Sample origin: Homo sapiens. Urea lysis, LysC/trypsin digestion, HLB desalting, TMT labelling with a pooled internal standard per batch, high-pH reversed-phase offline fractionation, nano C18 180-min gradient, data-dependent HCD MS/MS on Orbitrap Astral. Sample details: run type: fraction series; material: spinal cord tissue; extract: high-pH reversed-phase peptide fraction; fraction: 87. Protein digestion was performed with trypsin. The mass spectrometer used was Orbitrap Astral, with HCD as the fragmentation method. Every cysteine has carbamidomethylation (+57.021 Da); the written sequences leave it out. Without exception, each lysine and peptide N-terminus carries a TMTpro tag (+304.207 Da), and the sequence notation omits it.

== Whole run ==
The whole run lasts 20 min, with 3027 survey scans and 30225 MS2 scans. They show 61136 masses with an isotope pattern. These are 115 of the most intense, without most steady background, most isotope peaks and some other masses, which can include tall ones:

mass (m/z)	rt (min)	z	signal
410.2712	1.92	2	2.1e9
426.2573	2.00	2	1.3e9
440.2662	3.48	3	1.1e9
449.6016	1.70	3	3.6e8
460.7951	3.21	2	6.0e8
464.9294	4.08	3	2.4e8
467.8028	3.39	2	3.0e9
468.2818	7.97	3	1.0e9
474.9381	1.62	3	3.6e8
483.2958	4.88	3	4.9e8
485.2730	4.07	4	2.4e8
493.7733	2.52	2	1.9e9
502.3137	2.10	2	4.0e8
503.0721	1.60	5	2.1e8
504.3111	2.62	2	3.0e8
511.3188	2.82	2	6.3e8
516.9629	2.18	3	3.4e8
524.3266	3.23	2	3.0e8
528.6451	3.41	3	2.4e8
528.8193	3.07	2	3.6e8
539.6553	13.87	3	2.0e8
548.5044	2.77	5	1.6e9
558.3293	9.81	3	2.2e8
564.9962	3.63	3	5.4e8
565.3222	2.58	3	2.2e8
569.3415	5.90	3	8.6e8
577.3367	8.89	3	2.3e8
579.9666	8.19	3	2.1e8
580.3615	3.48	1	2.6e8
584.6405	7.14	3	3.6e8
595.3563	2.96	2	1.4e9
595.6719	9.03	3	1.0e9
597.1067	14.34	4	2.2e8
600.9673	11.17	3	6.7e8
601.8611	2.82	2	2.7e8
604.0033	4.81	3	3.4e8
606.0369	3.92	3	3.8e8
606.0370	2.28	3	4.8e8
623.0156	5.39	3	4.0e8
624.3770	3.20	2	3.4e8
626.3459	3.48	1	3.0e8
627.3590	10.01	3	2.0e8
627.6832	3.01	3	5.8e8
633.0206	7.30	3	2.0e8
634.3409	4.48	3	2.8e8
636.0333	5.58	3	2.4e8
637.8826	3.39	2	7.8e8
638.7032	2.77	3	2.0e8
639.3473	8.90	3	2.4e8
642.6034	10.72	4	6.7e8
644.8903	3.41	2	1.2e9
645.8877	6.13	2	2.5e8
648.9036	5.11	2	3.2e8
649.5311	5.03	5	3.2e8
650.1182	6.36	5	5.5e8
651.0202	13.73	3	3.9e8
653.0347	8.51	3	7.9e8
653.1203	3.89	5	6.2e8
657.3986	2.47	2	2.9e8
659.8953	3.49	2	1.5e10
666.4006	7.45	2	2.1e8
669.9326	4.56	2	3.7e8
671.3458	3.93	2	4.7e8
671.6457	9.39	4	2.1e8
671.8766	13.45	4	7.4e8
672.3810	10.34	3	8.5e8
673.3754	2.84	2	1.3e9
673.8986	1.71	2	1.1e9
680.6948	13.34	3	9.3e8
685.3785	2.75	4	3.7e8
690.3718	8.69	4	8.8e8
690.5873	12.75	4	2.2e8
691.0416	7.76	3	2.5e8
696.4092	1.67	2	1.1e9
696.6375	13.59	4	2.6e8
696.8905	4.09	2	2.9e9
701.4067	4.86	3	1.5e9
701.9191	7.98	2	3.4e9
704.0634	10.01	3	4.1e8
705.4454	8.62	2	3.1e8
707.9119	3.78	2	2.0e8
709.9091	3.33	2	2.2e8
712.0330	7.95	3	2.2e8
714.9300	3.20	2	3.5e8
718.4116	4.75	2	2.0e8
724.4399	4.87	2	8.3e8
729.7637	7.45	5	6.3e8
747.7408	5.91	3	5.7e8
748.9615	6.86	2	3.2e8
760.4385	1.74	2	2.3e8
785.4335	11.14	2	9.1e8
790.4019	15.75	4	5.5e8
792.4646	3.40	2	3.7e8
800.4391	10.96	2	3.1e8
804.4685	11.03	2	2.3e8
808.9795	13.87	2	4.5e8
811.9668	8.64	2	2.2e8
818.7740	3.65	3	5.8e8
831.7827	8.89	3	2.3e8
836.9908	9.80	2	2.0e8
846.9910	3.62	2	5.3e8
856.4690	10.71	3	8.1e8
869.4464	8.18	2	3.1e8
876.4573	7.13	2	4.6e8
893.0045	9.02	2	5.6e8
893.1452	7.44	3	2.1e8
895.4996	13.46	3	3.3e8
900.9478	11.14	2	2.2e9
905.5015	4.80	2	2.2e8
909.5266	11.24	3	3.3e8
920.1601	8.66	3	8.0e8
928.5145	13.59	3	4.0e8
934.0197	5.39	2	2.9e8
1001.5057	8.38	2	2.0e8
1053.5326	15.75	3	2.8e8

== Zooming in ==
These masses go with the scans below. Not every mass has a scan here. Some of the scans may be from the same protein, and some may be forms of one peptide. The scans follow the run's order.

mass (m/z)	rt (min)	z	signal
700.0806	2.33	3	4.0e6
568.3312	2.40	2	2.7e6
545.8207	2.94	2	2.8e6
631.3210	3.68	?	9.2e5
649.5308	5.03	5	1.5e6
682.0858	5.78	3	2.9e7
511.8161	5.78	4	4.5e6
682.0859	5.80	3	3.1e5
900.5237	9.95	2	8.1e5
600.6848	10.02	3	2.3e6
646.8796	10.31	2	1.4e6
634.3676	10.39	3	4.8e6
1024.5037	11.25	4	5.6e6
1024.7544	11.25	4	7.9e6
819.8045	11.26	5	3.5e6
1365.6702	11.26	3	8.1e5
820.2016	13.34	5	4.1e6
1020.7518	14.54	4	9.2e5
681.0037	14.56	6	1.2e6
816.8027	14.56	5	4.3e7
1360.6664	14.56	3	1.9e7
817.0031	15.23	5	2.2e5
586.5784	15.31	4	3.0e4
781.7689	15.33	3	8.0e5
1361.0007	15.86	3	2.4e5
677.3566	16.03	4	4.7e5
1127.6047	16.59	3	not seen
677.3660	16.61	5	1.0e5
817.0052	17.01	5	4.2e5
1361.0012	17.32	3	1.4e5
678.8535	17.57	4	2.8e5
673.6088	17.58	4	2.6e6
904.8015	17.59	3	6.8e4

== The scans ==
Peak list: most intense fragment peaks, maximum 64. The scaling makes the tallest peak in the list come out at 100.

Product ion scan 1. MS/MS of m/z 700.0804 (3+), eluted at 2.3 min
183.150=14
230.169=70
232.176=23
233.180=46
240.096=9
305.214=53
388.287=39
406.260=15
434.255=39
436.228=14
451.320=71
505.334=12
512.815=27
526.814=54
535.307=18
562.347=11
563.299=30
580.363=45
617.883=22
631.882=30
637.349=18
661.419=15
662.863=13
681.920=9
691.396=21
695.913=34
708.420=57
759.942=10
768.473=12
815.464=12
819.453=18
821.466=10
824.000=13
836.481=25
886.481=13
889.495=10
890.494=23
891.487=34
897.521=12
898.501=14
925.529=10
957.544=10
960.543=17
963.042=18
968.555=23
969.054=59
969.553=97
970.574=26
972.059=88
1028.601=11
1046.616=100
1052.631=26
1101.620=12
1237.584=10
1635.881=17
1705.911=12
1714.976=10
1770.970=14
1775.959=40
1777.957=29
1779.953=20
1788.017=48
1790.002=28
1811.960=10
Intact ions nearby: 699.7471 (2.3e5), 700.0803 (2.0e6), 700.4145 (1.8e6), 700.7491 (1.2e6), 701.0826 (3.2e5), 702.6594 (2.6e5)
Assignment: EEGKPLQQEK
Conf.: 0.99
Assigned peaks: 305.214 is whole tag | 406.260 is a1 | 434.255 is b1 | 451.320 is y1 | 526.814 is b4(2+) | 535.307 is a2 | 562.347 is y2-H2O | 563.299 is b2 | 580.363 is y2 | 631.882 is b6(2+) | 691.396 is y3-NH3 | 695.913 is b7(2+) | 708.420 is y3 | 759.942 is b8(2+) | 768.473 is y8(2+) | 815.464 is b9-H2O(2+) | 819.453 is y4-NH3 | 836.481 is y4 | 1028.601 is y6-H2O | 1046.616 is y6 | 1052.631 is b4

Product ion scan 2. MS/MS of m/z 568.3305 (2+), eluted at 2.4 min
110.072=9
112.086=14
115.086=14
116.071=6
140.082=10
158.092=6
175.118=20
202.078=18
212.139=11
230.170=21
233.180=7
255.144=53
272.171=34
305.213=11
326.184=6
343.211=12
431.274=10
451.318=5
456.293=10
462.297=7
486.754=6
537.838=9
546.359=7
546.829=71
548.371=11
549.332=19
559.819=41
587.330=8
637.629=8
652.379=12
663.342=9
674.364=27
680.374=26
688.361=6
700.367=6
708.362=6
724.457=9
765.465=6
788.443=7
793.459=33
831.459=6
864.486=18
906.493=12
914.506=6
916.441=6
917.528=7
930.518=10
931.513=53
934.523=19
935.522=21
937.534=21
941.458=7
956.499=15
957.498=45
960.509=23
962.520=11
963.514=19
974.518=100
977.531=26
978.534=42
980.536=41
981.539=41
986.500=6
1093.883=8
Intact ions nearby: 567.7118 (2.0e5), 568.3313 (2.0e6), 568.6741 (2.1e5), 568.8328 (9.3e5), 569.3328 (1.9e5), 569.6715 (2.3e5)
Assignment: R[Deamidated]SMLAPR
Conf.: 0.90
Assigned peaks: 112.086 is Imm-R-NH3 | 158.092 is y1-NH3 | 175.118 is y1 | 255.144 is y2-NH3 | 272.171 is y2 | 305.213 is whole tag | 326.184 is y3-NH3 | 343.211 is y3 | 456.293 is y4 | 462.297 is b1 | 549.332 is b2 | 559.819 is parent-NH3(2+) | 587.330 is y5 | 652.379 is a3 | 663.342 is b3-NH3 | 674.364 is y6 | 680.374 is b3 | 765.465 is a4 | 793.459 is b4 | 864.486 is b5

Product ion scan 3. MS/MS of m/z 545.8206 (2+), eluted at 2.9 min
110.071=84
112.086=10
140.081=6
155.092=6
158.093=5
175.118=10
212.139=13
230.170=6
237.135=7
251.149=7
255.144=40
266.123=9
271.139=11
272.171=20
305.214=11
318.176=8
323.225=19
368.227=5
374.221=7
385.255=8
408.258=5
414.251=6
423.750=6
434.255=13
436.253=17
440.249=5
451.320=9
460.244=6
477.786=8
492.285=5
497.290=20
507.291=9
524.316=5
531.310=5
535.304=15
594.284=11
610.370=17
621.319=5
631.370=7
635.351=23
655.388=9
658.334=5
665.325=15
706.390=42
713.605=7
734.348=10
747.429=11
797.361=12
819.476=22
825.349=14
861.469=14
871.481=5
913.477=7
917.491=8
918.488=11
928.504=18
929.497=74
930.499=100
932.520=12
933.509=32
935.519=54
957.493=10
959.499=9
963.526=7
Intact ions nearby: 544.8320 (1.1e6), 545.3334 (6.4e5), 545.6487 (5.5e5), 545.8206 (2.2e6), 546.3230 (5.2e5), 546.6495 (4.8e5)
Assignment: MAQALPR
Conf.: 0.99
Assigned peaks: 112.086 is Imm-R-NH3 | 158.093 is y1-NH3 | 175.118 is y1 | 255.144 is y2-NH3 | 271.139 is int AQA | 272.171 is y2 | 305.214 is whole tag | 368.227 is y3-NH3 | 385.255 is y3 | 408.258 is a1 | 436.253 is b1 | 507.291 is b2 | 635.351 is b3 | 655.388 is y6 | 706.390 is b4 | 819.476 is b5

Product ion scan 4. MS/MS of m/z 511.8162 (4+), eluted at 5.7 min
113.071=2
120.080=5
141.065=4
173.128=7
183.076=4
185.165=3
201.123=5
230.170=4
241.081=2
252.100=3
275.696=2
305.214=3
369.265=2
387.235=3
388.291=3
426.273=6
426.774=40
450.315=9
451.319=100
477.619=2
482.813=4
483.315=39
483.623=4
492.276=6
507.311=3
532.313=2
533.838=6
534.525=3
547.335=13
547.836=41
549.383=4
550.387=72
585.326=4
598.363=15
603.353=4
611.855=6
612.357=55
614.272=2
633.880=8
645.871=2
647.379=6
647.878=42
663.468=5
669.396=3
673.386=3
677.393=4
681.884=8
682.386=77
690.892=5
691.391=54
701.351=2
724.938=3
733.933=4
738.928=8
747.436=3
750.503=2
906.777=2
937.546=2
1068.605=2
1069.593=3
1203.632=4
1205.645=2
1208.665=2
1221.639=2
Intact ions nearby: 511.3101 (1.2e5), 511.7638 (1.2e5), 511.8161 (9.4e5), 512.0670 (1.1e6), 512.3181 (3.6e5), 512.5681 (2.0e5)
Assignment: KDIEEASLVK
Conf.: 0.99
Assigned peaks: 173.128 is int SL-CO | 201.123 is int SL | 275.696 is y2(2+) | 305.214 is whole tag | 369.265 is b1(2+) | 426.774 is b2(2+) | 451.319 is y1 | 483.315 is b3(2+) | 507.311 is parent-H2O(4+) | 547.836 is b4(2+) | 550.387 is y2 | 603.353 is b5-H2O(2+) | 612.357 is b5(2+) | 647.878 is b6(2+) | 663.468 is y3 | 682.386 is b7-H2O(2+) | 691.391 is b7(2+) | 738.928 is b8-H2O(2+) | 750.503 is y4

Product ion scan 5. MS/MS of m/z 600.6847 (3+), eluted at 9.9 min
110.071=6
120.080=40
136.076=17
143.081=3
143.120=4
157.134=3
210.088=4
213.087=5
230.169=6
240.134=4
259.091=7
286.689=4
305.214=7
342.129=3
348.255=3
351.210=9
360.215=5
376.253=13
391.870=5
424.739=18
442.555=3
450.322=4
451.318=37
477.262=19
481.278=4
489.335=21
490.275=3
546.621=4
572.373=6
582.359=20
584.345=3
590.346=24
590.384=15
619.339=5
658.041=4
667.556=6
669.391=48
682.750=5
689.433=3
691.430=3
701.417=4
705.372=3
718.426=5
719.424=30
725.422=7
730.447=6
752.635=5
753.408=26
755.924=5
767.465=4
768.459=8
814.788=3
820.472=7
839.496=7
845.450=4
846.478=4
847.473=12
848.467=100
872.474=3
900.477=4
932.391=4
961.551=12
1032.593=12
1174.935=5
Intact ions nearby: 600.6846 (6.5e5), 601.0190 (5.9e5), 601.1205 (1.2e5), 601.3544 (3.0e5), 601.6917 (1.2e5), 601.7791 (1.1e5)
Assignment: AITEELAVSMK
Conf.: 0.99
Assigned peaks: 259.091 is int EE | 305.214 is whole tag | 348.255 is a1 | 376.253 is b1 | 451.318 is y1 | 489.335 is b2 | 572.373 is b3-H2O | 582.359 is y2 | 590.384 is b3 | 669.391 is y3 | 691.430 is a4 | 701.417 is b4-H2O | 719.424 is b4 | 768.459 is y4 | 820.472 is a5 | 839.496 is y5 | 848.467 is b5 | 961.551 is b6 | 1032.593 is b7

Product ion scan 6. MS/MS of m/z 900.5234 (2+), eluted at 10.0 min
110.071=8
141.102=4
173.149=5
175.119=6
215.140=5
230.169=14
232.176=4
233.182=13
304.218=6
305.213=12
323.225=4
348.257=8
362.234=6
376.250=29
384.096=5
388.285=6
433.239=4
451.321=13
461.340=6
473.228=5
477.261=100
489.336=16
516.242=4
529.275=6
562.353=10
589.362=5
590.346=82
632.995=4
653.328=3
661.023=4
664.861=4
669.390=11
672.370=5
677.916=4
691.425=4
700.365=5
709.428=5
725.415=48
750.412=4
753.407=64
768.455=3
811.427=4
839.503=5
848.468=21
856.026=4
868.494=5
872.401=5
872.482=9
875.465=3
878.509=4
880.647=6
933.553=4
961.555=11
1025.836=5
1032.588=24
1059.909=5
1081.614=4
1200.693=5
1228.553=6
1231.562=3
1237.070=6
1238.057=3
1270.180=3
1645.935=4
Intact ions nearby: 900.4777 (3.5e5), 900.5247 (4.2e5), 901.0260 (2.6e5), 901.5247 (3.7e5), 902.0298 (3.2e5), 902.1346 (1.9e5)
Same neutral mass as scan 5, at another charge and at about the same time. Recurring here: scan 5's b2, b5, b6, b7, y1, y3, y4 and y5.
Assignment: AITEELAVSMK
Conf.: 0.99
Assigned peaks: 305.213 is whole tag | 348.257 is a1 | 376.250 is b1 | 451.321 is y1 | 461.340 is a2 | 489.336 is b2 | 669.390 is y3 | 768.455 is y4 | 839.503 is y5 | 848.468 is b5 | 933.553 is a6 | 961.555 is b6 | 1032.588 is b7 | 1081.614 is y7 | 1200.693 is b9-H2O

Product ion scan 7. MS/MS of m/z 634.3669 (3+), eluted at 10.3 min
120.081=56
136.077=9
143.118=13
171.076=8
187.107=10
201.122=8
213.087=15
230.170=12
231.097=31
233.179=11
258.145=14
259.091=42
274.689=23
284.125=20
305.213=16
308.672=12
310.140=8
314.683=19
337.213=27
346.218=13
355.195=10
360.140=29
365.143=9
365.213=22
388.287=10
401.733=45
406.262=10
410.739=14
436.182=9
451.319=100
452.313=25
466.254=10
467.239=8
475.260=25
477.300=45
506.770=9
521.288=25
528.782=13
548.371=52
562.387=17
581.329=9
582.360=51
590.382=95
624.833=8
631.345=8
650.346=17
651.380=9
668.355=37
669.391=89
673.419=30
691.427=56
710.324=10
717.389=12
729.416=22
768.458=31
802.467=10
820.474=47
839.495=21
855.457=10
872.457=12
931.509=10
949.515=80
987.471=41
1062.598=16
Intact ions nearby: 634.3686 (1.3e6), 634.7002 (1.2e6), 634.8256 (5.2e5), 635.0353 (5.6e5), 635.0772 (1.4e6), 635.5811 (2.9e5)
Compared with scan 5, this peptide measures about 101.05 Da heavier. Recurring here: that scan's y1, y2, y3, y4 and y5. Moved by the same mass: that scan's b1 to 477.300 (b2 here), b2 to 590.382 (b3 here), b3 to 691.427 (b4 here), b4 to 820.474 (b5 here), b5 to 949.515 (b6 here).
Assignment: TAITEELAVSMK
Conf.: 0.99
Assigned peaks: 187.107 is int VS | 213.087 is int TE-H2O | 231.097 is int TE | 258.145 is int AVS | 259.091 is int EE | 305.213 is whole tag | 360.140 is int TEE | 406.262 is b1 | 451.319 is y1 | 477.300 is b2 | 562.387 is a3 | 582.360 is y2 | 590.382 is b3 | 651.380 is y3-H2O | 669.391 is y3 | 673.419 is b4-H2O | 691.427 is b4 | 768.458 is y4 | 802.467 is b5-H2O | 820.474 is b5 | 839.495 is y5 | 931.509 is b6-H2O | 949.515 is b6 | 1062.598 is b7

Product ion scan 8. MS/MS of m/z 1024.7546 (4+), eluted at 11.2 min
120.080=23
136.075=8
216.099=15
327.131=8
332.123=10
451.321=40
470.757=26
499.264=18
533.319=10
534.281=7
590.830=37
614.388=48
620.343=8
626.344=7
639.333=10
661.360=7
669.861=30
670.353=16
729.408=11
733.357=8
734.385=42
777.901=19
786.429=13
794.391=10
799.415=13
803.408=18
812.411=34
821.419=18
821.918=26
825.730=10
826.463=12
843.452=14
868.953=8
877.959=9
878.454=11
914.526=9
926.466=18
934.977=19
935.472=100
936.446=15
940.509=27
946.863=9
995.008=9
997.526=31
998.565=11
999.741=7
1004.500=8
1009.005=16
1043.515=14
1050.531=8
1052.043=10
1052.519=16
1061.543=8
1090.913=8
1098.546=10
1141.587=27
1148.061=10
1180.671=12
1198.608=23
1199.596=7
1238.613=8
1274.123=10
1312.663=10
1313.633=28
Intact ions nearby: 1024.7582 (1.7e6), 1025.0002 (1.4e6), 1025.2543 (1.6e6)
Assignment: LAYSSAM[Oxidation]LSSAESSLDFSQSSSLLNGGSGPGGDYK picked at isotope +1
Conf.: 0.80
Runners-up: LAYSSAM[Oxidation]LSSAESSLDFSQSSSLLN[Deamidated]GGSGPGGDYK, 0.05
Assigned peaks for the leading candidate: 120.080 is Imm-F | 136.075 is Imm-Y | 327.131 is int PGGD | 451.321 is y1 | 470.757 is y6(2+) | 499.264 is y7(2+) | 534.281 is y8-NH3(2+) | 614.388 is y2 | 729.408 is y3 | 786.429 is y4 | 826.463 is b5 | 843.452 is y5 | 940.509 is y6 | 997.526 is y7 | 1141.587 is y9 | 1198.608 is y10 | 1274.123 is y23-NH3(2+) | 1312.663 is y11

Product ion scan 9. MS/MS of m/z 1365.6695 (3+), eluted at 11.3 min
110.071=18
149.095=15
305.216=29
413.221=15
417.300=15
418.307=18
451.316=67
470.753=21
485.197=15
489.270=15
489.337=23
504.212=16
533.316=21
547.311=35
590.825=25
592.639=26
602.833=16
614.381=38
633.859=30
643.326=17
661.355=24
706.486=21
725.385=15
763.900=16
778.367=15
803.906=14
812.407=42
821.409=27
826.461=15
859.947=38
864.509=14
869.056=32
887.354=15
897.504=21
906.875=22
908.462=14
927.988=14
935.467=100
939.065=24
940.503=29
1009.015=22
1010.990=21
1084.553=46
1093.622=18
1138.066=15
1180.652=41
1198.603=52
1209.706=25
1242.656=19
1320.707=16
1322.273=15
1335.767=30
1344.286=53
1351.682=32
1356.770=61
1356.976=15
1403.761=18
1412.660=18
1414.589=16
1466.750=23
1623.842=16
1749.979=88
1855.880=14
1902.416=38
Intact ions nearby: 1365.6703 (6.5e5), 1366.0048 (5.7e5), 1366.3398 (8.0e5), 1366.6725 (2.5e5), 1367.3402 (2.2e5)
Assignment: LAYSSAM[Oxidation]LSSAESSLDFSQSSSLLNGGSGPGGDYK
Conf.: 0.90
Assigned peaks: 305.216 is whole tag | 413.221 is y5-H2O(2+) | 418.307 is b1 | 451.316 is y1 | 470.753 is y6(2+) | 489.337 is b2 | 614.381 is y2 | 826.461 is b5 | 897.504 is b6 | 940.503 is y6 | 1084.553 is y8 | 1093.622 is b8-CH4SO | 1180.652 is b9-CH4SO | 1198.603 is y10

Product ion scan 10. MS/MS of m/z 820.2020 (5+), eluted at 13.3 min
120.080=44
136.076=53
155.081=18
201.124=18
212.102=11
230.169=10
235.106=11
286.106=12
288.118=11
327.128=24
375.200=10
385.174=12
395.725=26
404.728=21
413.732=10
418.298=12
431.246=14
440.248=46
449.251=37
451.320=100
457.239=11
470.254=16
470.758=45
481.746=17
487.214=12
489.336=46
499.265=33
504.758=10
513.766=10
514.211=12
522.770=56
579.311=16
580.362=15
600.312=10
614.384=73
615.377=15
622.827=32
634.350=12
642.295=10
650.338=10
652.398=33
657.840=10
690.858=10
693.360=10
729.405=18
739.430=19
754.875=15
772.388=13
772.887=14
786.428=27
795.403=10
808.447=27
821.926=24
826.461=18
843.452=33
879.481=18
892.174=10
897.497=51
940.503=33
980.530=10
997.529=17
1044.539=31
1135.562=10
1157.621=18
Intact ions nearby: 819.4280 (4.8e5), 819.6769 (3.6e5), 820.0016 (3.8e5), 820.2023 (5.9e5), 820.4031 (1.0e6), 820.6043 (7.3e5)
Assignment: LAYSSAM[Oxidation]LSSAESSLDFSQSSSLLN[Deamidated]GGSGPGGDYK picked at isotope +1
Conf.: 0.85
Runners-up: LAYSSAM[Oxidation]LSSAESSLDFSQ[Deamidated]SSSLLNGGSGPGGDYK picked at isotope +1, 0.05
Assigned peaks for the leading candidate: 120.080 is Imm-F | 136.076 is Imm-Y | 155.081 is int GP | 201.124 is int LS | 212.102 is int GPG | 235.106 is int AY | 288.118 is int SAE | 327.128 is int PGGD | 418.298 is b1 | 451.320 is y1 | 470.758 is y6(2+) | 489.336 is b2 | 499.265 is y7(2+) | 614.384 is y2 | 652.398 is b3 | 729.405 is y3 | 739.430 is b4 | 786.428 is y4 | 808.447 is b5-H2O | 826.461 is b5 | 843.452 is y5 | 879.481 is b6-H2O | 897.497 is b6 | 940.503 is y6 | 980.530 is b7-CH4SO | 997.529 is y7 | 1044.539 is b7 | 1157.621 is b8

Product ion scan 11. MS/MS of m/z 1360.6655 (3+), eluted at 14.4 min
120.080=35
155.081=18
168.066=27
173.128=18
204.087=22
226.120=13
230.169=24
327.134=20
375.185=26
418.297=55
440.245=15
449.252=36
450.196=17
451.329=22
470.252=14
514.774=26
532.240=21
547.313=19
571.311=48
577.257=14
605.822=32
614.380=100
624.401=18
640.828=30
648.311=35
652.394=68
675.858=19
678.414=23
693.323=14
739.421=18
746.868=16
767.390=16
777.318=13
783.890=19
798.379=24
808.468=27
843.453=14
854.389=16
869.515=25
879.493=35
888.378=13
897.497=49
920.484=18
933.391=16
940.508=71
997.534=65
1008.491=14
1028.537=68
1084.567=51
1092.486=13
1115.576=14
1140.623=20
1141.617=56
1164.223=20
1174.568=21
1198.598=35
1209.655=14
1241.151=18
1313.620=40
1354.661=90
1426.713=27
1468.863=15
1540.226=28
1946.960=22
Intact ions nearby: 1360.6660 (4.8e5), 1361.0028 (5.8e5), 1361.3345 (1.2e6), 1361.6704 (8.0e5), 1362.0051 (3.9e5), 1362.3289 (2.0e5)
Relative to scan 9, the neutral mass is about 15.01 Da lighter. Recurring here: that scan's b1, b6, y2, y6, y8 and y10.
Assignment: LAYSSAMLSSAESSLDFSQSSSLLN[Deamidated]GGSGPGGDYK
Conf.: 0.90
Assigned peaks: 120.080 is Imm-F | 155.081 is int GP | 375.185 is int SSSL | 418.297 is b1 | 450.196 is int FSQS | 614.380 is y2 | 624.401 is a3 | 648.311 is y11-H2O(2+) | 652.394 is b3 | 739.421 is b4 | 843.453 is y5 | 879.493 is b6-H2O | 897.497 is b6 | 940.508 is y6 | 997.534 is y7 | 1008.491 is y18(2+) | 1028.537 is b7 | 1084.567 is y8 | 1141.617 is b8 | 1198.598 is y10 | 1313.620 is y11 | 1354.661 is parent-H2O(3+) | 1426.713 is y12

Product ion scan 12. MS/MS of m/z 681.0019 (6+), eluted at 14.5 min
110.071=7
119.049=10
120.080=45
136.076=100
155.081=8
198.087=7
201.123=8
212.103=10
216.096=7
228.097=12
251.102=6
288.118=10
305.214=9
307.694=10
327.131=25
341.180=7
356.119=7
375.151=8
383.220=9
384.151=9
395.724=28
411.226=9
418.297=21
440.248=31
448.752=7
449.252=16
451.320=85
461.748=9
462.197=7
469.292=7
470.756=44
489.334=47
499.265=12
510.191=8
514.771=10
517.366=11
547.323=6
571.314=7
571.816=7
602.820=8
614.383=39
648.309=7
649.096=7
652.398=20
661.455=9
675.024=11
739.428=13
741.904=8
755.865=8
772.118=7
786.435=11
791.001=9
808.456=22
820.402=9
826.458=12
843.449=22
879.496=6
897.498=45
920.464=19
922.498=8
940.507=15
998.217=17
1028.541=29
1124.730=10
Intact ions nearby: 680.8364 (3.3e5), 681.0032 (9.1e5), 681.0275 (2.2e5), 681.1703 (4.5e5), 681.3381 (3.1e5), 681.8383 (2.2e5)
Assignment: LAYSSAMLSSAESSLDFSQSSSLLN[Deamidated]GGSGPGGDYK picked at isotope +1
Conf.: 0.85
Assigned peaks: 120.080 is Imm-F | 136.076 is Imm-Y | 155.081 is int GP | 198.087 is int SQ-H2O | 201.123 is int LS | 212.103 is int GPG | 216.096 is int SQ | 251.102 is int YS | 288.118 is int SAE | 305.214 is whole tag | 307.694 is y2(2+) | 327.131 is int PGGD | 375.151 is int SSAE | 418.297 is b1 | 451.320 is y1 | 461.748 is y6-H2O(2+) | 470.756 is y6(2+) | 489.334 is b2 | 499.265 is y7(2+) | 614.383 is y2 | 648.309 is y11-H2O(2+) | 652.398 is b3 | 739.428 is b4 | 786.435 is y4 | 808.456 is b5-H2O | 826.458 is b5 | 843.449 is y5 | 879.496 is b6-H2O | 897.498 is b6 | 922.498 is y6-H2O | 940.507 is y6 | 1028.541 is b7

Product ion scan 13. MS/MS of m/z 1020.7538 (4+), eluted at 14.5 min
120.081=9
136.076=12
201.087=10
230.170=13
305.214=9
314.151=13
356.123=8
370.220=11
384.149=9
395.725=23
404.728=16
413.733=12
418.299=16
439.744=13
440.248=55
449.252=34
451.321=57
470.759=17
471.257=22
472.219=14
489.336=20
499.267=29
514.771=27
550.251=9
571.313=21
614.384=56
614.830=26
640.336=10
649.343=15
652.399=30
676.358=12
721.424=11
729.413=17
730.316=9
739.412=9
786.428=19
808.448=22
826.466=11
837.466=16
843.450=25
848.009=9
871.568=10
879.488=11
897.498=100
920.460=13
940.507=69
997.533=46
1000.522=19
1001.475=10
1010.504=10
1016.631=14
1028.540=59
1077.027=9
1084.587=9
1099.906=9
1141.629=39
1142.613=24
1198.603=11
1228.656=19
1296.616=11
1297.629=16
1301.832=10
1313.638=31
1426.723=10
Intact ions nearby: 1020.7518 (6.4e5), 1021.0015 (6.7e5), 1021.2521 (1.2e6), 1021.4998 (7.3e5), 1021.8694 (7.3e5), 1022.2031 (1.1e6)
The same neutral mass as scan 11, at another charge and at about the same time. The peaks in common include scan 11's b8, y2, y5, y6, y7, y10, y11 and y12.
Assignment: LAYSSAMLSSAESSLDFSQSSSLLN[Deamidated]GGSGPGGDYK
Conf.: 0.85
Assigned peaks: 120.081 is Imm-F | 136.076 is Imm-Y | 201.087 is int AE | 305.214 is whole tag | 418.299 is b1 | 451.321 is y1 | 470.759 is y6(2+) | 489.336 is b2 | 499.267 is y7(2+) | 614.384 is y2 | 652.399 is b3 | 721.424 is b4-H2O | 729.413 is y3 | 786.428 is y4 | 808.448 is b5-H2O | 826.466 is b5 | 843.450 is y5 | 879.488 is b6-H2O | 897.498 is b6 | 940.507 is y6 | 997.533 is y7 | 1028.540 is b7 | 1141.629 is b8 | 1198.603 is y10 | 1228.656 is b9 | 1296.616 is y11-NH3 | 1297.629 is y11-NH3 M+1 | 1313.638 is y11 | 1426.723 is y12

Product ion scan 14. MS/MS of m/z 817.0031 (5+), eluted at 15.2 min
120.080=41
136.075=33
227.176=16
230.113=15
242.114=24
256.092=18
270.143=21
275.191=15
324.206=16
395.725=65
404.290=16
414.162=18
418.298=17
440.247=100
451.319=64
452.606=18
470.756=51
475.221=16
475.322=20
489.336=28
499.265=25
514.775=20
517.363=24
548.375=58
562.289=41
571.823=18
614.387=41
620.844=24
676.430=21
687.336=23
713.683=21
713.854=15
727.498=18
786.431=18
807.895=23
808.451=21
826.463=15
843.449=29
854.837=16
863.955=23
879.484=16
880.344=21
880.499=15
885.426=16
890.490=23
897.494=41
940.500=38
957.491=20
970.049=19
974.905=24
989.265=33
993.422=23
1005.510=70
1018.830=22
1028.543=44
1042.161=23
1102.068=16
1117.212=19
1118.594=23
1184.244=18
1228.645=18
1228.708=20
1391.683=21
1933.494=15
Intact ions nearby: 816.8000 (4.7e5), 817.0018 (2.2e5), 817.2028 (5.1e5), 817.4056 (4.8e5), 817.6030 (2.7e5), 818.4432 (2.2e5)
Assignment: LAYSSAMLSSAESSLDFSQSSSLLN[Deamidated]GGSGPGGDYK picked at isotope +1
Conf.: 0.85
Assigned peaks: 120.080 is Imm-F | 136.075 is Imm-Y | 242.114 is int SGP | 418.298 is b1 | 451.319 is y1 | 470.756 is y6(2+) | 489.336 is b2 | 499.265 is y7(2+) | 562.289 is y9-H2O(2+) | 614.387 is y2 | 713.854 is y12(2+) | 786.431 is y4 | 808.451 is b5-H2O | 826.463 is b5 | 843.449 is y5 | 879.484 is b6-H2O | 897.494 is b6 | 940.500 is y6 | 1028.543 is b7 | 1228.645 is b9

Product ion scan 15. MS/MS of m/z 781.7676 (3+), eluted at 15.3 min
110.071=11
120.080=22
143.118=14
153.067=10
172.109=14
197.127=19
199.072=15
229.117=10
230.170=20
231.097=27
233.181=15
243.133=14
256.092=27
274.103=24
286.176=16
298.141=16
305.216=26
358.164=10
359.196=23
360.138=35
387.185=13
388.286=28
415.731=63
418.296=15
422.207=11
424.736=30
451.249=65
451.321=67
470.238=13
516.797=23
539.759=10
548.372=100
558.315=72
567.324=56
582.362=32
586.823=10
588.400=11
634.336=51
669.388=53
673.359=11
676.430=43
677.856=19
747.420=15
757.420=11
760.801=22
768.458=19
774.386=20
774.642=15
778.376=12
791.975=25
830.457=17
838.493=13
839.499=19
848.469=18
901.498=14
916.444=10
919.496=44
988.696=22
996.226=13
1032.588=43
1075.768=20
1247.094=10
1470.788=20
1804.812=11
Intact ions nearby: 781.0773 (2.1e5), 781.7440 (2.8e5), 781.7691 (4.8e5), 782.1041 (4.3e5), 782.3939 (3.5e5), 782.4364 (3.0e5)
Against scan 7, this peptide measures about 442.20 Da heavier. The peaks in common include scan 7's y1, y2, y3, y4 and y5. Shifted by that mass: scan 7's b1 to 848.469 (b5 here), b2 to 919.496 (b6 here), b3 to 1032.588 (b7 here).
Assignment: EEALTAITEELAVSMK
Conf.: 0.99
Assigned peaks: 286.176 is int ALT | 305.216 is whole tag | 360.138 is int TEE | 451.321 is y1 | 582.362 is y2 | 634.336 is b3 | 669.388 is y3 | 747.420 is b4 | 768.458 is y4 | 830.457 is b5-H2O | 839.499 is y5 | 848.469 is b5 | 901.498 is b6-H2O | 919.496 is b6 | 1032.588 is b7

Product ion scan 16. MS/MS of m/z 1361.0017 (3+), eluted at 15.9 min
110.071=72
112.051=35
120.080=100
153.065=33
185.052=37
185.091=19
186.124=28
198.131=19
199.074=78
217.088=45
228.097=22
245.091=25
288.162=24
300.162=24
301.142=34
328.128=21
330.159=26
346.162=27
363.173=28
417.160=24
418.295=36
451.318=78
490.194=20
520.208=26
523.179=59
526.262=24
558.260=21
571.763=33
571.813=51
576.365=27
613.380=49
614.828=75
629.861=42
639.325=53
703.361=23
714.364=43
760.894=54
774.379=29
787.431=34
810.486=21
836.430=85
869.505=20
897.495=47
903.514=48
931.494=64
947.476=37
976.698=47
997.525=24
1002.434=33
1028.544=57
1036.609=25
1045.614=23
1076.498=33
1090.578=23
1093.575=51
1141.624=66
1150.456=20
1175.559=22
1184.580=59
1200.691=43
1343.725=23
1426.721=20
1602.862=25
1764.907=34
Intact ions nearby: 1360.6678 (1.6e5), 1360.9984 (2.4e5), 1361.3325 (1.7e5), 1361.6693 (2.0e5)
Assignment: LAYSSAMLSSAESSLDFSQSSSLLN[Deamidated]GGSGPGGDYK picked at isotope +1
Conf.: 0.55
Assigned peaks: 120.080 is Imm-F | 418.295 is b1 | 451.318 is y1 | 869.505 is a6 | 897.495 is b6 | 997.525 is y7 | 1028.544 is b7 | 1141.624 is b8 | 1426.721 is y12

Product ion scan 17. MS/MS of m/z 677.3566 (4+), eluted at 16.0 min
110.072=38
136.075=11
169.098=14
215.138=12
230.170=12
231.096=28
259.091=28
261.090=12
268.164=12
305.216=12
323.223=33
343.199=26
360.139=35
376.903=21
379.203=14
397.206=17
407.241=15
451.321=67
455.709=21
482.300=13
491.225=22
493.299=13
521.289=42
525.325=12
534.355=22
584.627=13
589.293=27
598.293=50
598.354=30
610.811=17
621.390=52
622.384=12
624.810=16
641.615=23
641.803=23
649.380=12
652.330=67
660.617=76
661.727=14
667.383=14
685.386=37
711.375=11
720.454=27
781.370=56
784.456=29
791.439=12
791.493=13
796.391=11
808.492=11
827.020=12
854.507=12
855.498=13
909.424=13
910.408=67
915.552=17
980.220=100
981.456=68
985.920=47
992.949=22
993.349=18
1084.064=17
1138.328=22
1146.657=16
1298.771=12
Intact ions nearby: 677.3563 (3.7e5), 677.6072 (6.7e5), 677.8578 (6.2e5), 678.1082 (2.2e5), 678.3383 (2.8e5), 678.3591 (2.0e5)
Assignment: SEMEEALTAITEELAVSM[Oxidation]K
Conf.: 0.99
Assigned peaks: 305.216 is whole tag | 343.199 is y3(2+) | 360.139 is int TEE | 451.321 is y1 | 493.299 is a2 | 521.289 is b2 | 534.355 is y2-CH4SO | 598.354 is y2 | 621.390 is y3-CH4SO | 652.330 is b3 | 667.383 is y3-H2O | 685.386 is y3 | 720.454 is y4-CH4SO | 781.370 is b4 | 784.456 is y4 | 791.493 is y5-CH4SO | 855.498 is y5 | 910.408 is b5 | 981.456 is b6

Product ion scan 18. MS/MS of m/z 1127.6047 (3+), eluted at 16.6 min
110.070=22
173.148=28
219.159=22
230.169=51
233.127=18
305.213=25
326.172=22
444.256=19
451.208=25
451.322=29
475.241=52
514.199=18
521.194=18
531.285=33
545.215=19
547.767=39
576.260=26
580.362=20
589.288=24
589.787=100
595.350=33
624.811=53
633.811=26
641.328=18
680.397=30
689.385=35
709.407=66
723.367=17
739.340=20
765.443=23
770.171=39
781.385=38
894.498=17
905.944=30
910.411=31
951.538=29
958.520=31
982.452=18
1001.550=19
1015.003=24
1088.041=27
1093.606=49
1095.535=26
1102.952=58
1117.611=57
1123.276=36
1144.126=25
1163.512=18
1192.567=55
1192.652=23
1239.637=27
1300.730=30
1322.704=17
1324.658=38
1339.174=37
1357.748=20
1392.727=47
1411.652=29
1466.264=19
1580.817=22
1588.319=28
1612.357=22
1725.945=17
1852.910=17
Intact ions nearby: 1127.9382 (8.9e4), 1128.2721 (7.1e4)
Relative to scan 17, this peptide measures about 674.39 Da heavier. The peaks in common include scan 17's b4, b5 and y1. Moved by the same mass, divided by the ion's charge: scan 17's y3(2+) to 680.397 (y6(2+) here).
Assignment: SEMEEALTAITEELAVSMKEEK
Conf.: 0.90
Assigned peaks: 305.213 is whole tag | 451.322 is y1 | 580.362 is y2 | 680.397 is y6(2+) | 709.407 is y3 | 765.443 is y8(2+) | 781.385 is b4 | 910.411 is b5 | 1001.550 is y12(2+) | 1093.606 is y14(2+) | 1144.126 is y15(2+) | 1300.730 is y18(2+) | 1392.727 is b20-NH3(2+)

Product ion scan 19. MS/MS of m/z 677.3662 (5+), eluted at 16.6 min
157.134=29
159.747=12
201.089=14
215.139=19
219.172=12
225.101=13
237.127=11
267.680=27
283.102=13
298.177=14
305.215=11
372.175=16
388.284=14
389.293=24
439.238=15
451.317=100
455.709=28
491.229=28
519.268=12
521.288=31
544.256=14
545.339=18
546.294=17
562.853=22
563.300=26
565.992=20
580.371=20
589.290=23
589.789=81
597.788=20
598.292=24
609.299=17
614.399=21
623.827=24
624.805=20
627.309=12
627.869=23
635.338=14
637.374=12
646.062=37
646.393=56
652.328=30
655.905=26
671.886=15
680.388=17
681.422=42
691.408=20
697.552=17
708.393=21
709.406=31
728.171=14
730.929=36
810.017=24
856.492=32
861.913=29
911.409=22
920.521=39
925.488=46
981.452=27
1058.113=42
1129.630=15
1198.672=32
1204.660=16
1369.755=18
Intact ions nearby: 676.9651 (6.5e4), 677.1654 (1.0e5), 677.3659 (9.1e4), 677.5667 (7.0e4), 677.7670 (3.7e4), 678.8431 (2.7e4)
Assignment: SEMEEALTAITEELAVSMKEEK picked at isotope +2
Conf.: 0.90
Assigned peaks: 305.215 is whole tag | 372.175 is int EEL | 451.317 is y1 | 521.288 is b2 | 562.853 is y4-NH3(2+) | 580.371 is y2 | 627.869 is y5-H2O(2+) | 652.328 is b3 | 671.886 is y6-NH3(2+) | 680.388 is y6(2+) | 691.408 is y3-H2O | 709.406 is y3 | 981.452 is b6 | 1058.113 is y13(2+)

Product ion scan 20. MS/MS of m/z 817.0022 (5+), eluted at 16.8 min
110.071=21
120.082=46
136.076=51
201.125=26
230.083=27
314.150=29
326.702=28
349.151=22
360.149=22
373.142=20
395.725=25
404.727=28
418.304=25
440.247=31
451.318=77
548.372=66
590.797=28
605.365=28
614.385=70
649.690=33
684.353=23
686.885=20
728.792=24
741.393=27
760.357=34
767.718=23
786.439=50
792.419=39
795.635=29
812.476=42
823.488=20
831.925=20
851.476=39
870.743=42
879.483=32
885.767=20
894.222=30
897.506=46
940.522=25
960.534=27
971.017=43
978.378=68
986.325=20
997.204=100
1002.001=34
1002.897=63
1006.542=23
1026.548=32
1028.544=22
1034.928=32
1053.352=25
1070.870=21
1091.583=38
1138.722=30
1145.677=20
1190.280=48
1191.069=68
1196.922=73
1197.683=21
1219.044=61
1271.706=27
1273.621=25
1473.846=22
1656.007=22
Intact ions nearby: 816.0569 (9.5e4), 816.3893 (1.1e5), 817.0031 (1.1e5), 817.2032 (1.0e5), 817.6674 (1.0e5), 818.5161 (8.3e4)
Assignment: LAYSSAMLSSAESSLDFSQSSSLLN[Deamidated]GGSGPGGDYK picked at isotope +1
Conf.: 0.55
Assigned peaks: 120.082 is Imm-F | 136.076 is Imm-Y | 418.304 is b1 | 451.318 is y1 | 590.797 is y10-H2O(2+) | 614.385 is y2 | 786.439 is y4 | 879.483 is b6-H2O | 897.506 is b6 | 940.522 is y6 | 1028.544 is b7

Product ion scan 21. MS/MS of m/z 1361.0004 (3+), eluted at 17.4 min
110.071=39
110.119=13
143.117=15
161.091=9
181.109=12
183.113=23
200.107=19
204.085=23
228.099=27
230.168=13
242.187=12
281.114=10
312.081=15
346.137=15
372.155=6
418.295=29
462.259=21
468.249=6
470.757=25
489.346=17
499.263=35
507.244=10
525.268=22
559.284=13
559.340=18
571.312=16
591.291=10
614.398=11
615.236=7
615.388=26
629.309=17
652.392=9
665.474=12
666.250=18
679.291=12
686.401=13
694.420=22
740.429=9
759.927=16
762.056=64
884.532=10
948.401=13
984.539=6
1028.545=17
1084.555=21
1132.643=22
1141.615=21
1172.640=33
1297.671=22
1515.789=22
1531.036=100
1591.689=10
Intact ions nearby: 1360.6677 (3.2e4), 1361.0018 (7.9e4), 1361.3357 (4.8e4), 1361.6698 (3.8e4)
Assignment: LAYSSAMLSSAESSLDFSQSSSLLN[Deamidated]GGSGPGGDYK picked at isotope +1
Conf.: 0.55
Assigned peaks: 418.295 is b1 | 470.757 is y6(2+) | 499.263 is y7(2+) | 591.291 is y10-NH3(2+) | 652.392 is b3 | 1028.545 is b7 | 1084.555 is y8 | 1141.615 is b8 | 1297.671 is b10-H2O | 1515.789 is b12

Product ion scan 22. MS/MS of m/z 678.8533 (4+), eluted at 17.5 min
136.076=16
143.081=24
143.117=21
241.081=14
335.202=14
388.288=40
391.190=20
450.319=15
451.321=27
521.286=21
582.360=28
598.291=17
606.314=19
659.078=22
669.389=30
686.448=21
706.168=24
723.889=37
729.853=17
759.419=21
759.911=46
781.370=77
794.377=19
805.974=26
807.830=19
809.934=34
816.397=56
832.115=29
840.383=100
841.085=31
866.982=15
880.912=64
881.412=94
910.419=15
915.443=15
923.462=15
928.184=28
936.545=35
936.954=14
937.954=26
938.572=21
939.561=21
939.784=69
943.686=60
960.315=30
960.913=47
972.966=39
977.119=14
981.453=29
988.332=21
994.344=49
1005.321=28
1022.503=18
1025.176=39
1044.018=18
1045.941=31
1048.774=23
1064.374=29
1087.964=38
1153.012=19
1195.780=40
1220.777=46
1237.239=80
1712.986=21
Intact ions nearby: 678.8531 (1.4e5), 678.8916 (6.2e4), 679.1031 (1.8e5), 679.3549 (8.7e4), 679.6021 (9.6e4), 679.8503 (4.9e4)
Relative to scan 17, this peptide measures about 5.99 Da heavier. Shared peaks include that scan's b2, b4, b5, b6 and y1.
Assignment: SEMEEALTAITEELAVSMK, carrying a sodium ion in place of a proton (+21.982 Da) at an undetermined site
Conf.: 0.90
Assigned peaks: 335.202 is y3(2+) | 451.321 is y1 | 521.286 is b2 | 582.360 is y2 | 669.389 is y3 | 723.889 is y10(2+) | 759.419 is y11(2+) | 781.370 is b4 | 809.934 is y12(2+) | 910.419 is b5 | 981.453 is b6

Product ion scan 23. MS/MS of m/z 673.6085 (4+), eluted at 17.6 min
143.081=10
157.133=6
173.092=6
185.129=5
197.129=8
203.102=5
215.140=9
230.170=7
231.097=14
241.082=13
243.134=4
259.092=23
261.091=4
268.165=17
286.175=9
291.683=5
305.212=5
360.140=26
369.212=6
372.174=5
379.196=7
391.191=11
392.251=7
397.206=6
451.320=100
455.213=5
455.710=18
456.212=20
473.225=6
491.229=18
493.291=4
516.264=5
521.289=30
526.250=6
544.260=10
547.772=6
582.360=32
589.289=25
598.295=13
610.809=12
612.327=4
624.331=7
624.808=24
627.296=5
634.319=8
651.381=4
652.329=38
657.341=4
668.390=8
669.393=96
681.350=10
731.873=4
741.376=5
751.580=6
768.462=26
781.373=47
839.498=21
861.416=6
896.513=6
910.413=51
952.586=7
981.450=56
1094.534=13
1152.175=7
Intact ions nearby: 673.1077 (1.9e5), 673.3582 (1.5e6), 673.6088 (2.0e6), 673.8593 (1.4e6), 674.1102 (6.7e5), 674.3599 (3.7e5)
Assignment: SEMEEALTAITEELAVSMK picked at isotope +1
Conf.: 0.99
Assigned peaks: 157.133 is int AL-CO | 173.092 is int TA | 185.129 is int AL | 197.129 is int LT-H2O | 203.102 is int TE-CO | 215.140 is int LT | 231.097 is int TE | 241.082 is int EE-H2O | 243.134 is int EL | 259.092 is int EE | 261.091 is int EM | 268.165 is int ALT-H2O | 286.175 is int ALT | 291.683 is y2(2+) | 305.212 is whole tag | 360.140 is int TEE | 372.174 is int EEL | 451.320 is y1 | 473.225 is int ITEE | 493.291 is a2 | 521.289 is b2 | 582.360 is y2 | 624.331 is a3 | 634.319 is b3-H2O | 651.381 is y3-H2O | 652.329 is b3 | 669.393 is y3 | 768.462 is y4 | 781.373 is b4 | 839.498 is y5 | 910.413 is b5 | 952.586 is y6 | 981.450 is b6 | 1094.534 is b7

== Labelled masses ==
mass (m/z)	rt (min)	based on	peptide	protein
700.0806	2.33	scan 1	EEGKPLQQEK	NEFM
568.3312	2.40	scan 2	R[Deamidated]SMLAPR	NEFM
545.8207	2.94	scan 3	MAQALPR	SYN1
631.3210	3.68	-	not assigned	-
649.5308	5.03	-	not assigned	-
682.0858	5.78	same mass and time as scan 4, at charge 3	KDIEEASLVK	NEFM
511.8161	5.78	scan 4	KDIEEASLVK	NEFM
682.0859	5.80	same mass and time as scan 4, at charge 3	KDIEEASLVK	NEFM
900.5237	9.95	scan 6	AITEELAVSMK	NEFM
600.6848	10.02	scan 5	AITEELAVSMK	NEFM
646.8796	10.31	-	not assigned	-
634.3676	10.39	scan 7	TAITEELAVSMK	NEFM
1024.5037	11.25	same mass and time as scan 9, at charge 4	LAYSSAM[Oxidation]LSSAESSLDFSQSSSLLNGGSGPGGDYK	NEFM
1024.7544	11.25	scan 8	LAYSSAM[Oxidation]LSSAESSLDFSQSSSLLNGGSGPGGDYK picked at isotope +1 (uncertain)	NEFM
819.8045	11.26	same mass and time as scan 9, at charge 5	LAYSSAM[Oxidation]LSSAESSLDFSQSSSLLNGGSGPGGDYK	NEFM
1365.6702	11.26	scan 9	LAYSSAM[Oxidation]LSSAESSLDFSQSSSLLNGGSGPGGDYK	NEFM
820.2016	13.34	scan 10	LAYSSAM[Oxidation]LSSAESSLDFSQSSSLLN[Deamidated]GGSGPGGDYK picked at isotope +1	NEFM
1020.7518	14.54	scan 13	LAYSSAMLSSAESSLDFSQSSSLLN[Deamidated]GGSGPGGDYK	NEFM
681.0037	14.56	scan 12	LAYSSAMLSSAESSLDFSQSSSLLN[Deamidated]GGSGPGGDYK picked at isotope +1	NEFM
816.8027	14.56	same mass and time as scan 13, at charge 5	LAYSSAMLSSAESSLDFSQSSSLLN[Deamidated]GGSGPGGDYK	NEFM
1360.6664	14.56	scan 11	LAYSSAMLSSAESSLDFSQSSSLLN[Deamidated]GGSGPGGDYK	NEFM
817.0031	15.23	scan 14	LAYSSAMLSSAESSLDFSQSSSLLN[Deamidated]GGSGPGGDYK picked at isotope +1	NEFM
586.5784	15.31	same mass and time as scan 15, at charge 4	EEALTAITEELAVSMK	NEFM
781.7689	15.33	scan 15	EEALTAITEELAVSMK	NEFM
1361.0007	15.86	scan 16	LAYSSAMLSSAESSLDFSQSSSLLN[Deamidated]GGSGPGGDYK picked at isotope +1 (uncertain)	NEFM, if the peptide is right
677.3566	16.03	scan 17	SEMEEALTAITEELAVSM[Oxidation]K	NEFM
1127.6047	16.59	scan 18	SEMEEALTAITEELAVSMKEEK	NEFM
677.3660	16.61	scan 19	SEMEEALTAITEELAVSMKEEK picked at isotope +2	NEFM
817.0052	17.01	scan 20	LAYSSAMLSSAESSLDFSQSSSLLN[Deamidated]GGSGPGGDYK picked at isotope +1 (uncertain)	NEFM, if the peptide is right
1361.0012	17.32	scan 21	LAYSSAMLSSAESSLDFSQSSSLLN[Deamidated]GGSGPGGDYK picked at isotope +1 (uncertain)	NEFM, if the peptide is right
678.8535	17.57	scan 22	SEMEEALTAITEELAVSMK with a sodium ion in place of a proton (+21.982 Da) (unlocalised)	NEFM
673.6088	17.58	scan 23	SEMEEALTAITEELAVSMK picked at isotope +1	NEFM
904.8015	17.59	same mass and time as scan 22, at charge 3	SEMEEALTAITEELAVSMK plus a sodium ion in place of a proton (+21.982 Da), site not determined	NEFM

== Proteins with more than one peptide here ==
- Scans 1, 2, 4, 5, 6, 7, 8, 9, 10, 11, 12, 13, 14, 15, 17, 18, 19, 22 and 23: 9 peptides of Neurofilament medium polypeptide (NEFM, P07197). These scans cover residues 54-95, 208-217, 467-488 and 763-772 of its 916 residues. Scans 16, 20 and 21 may belong here too.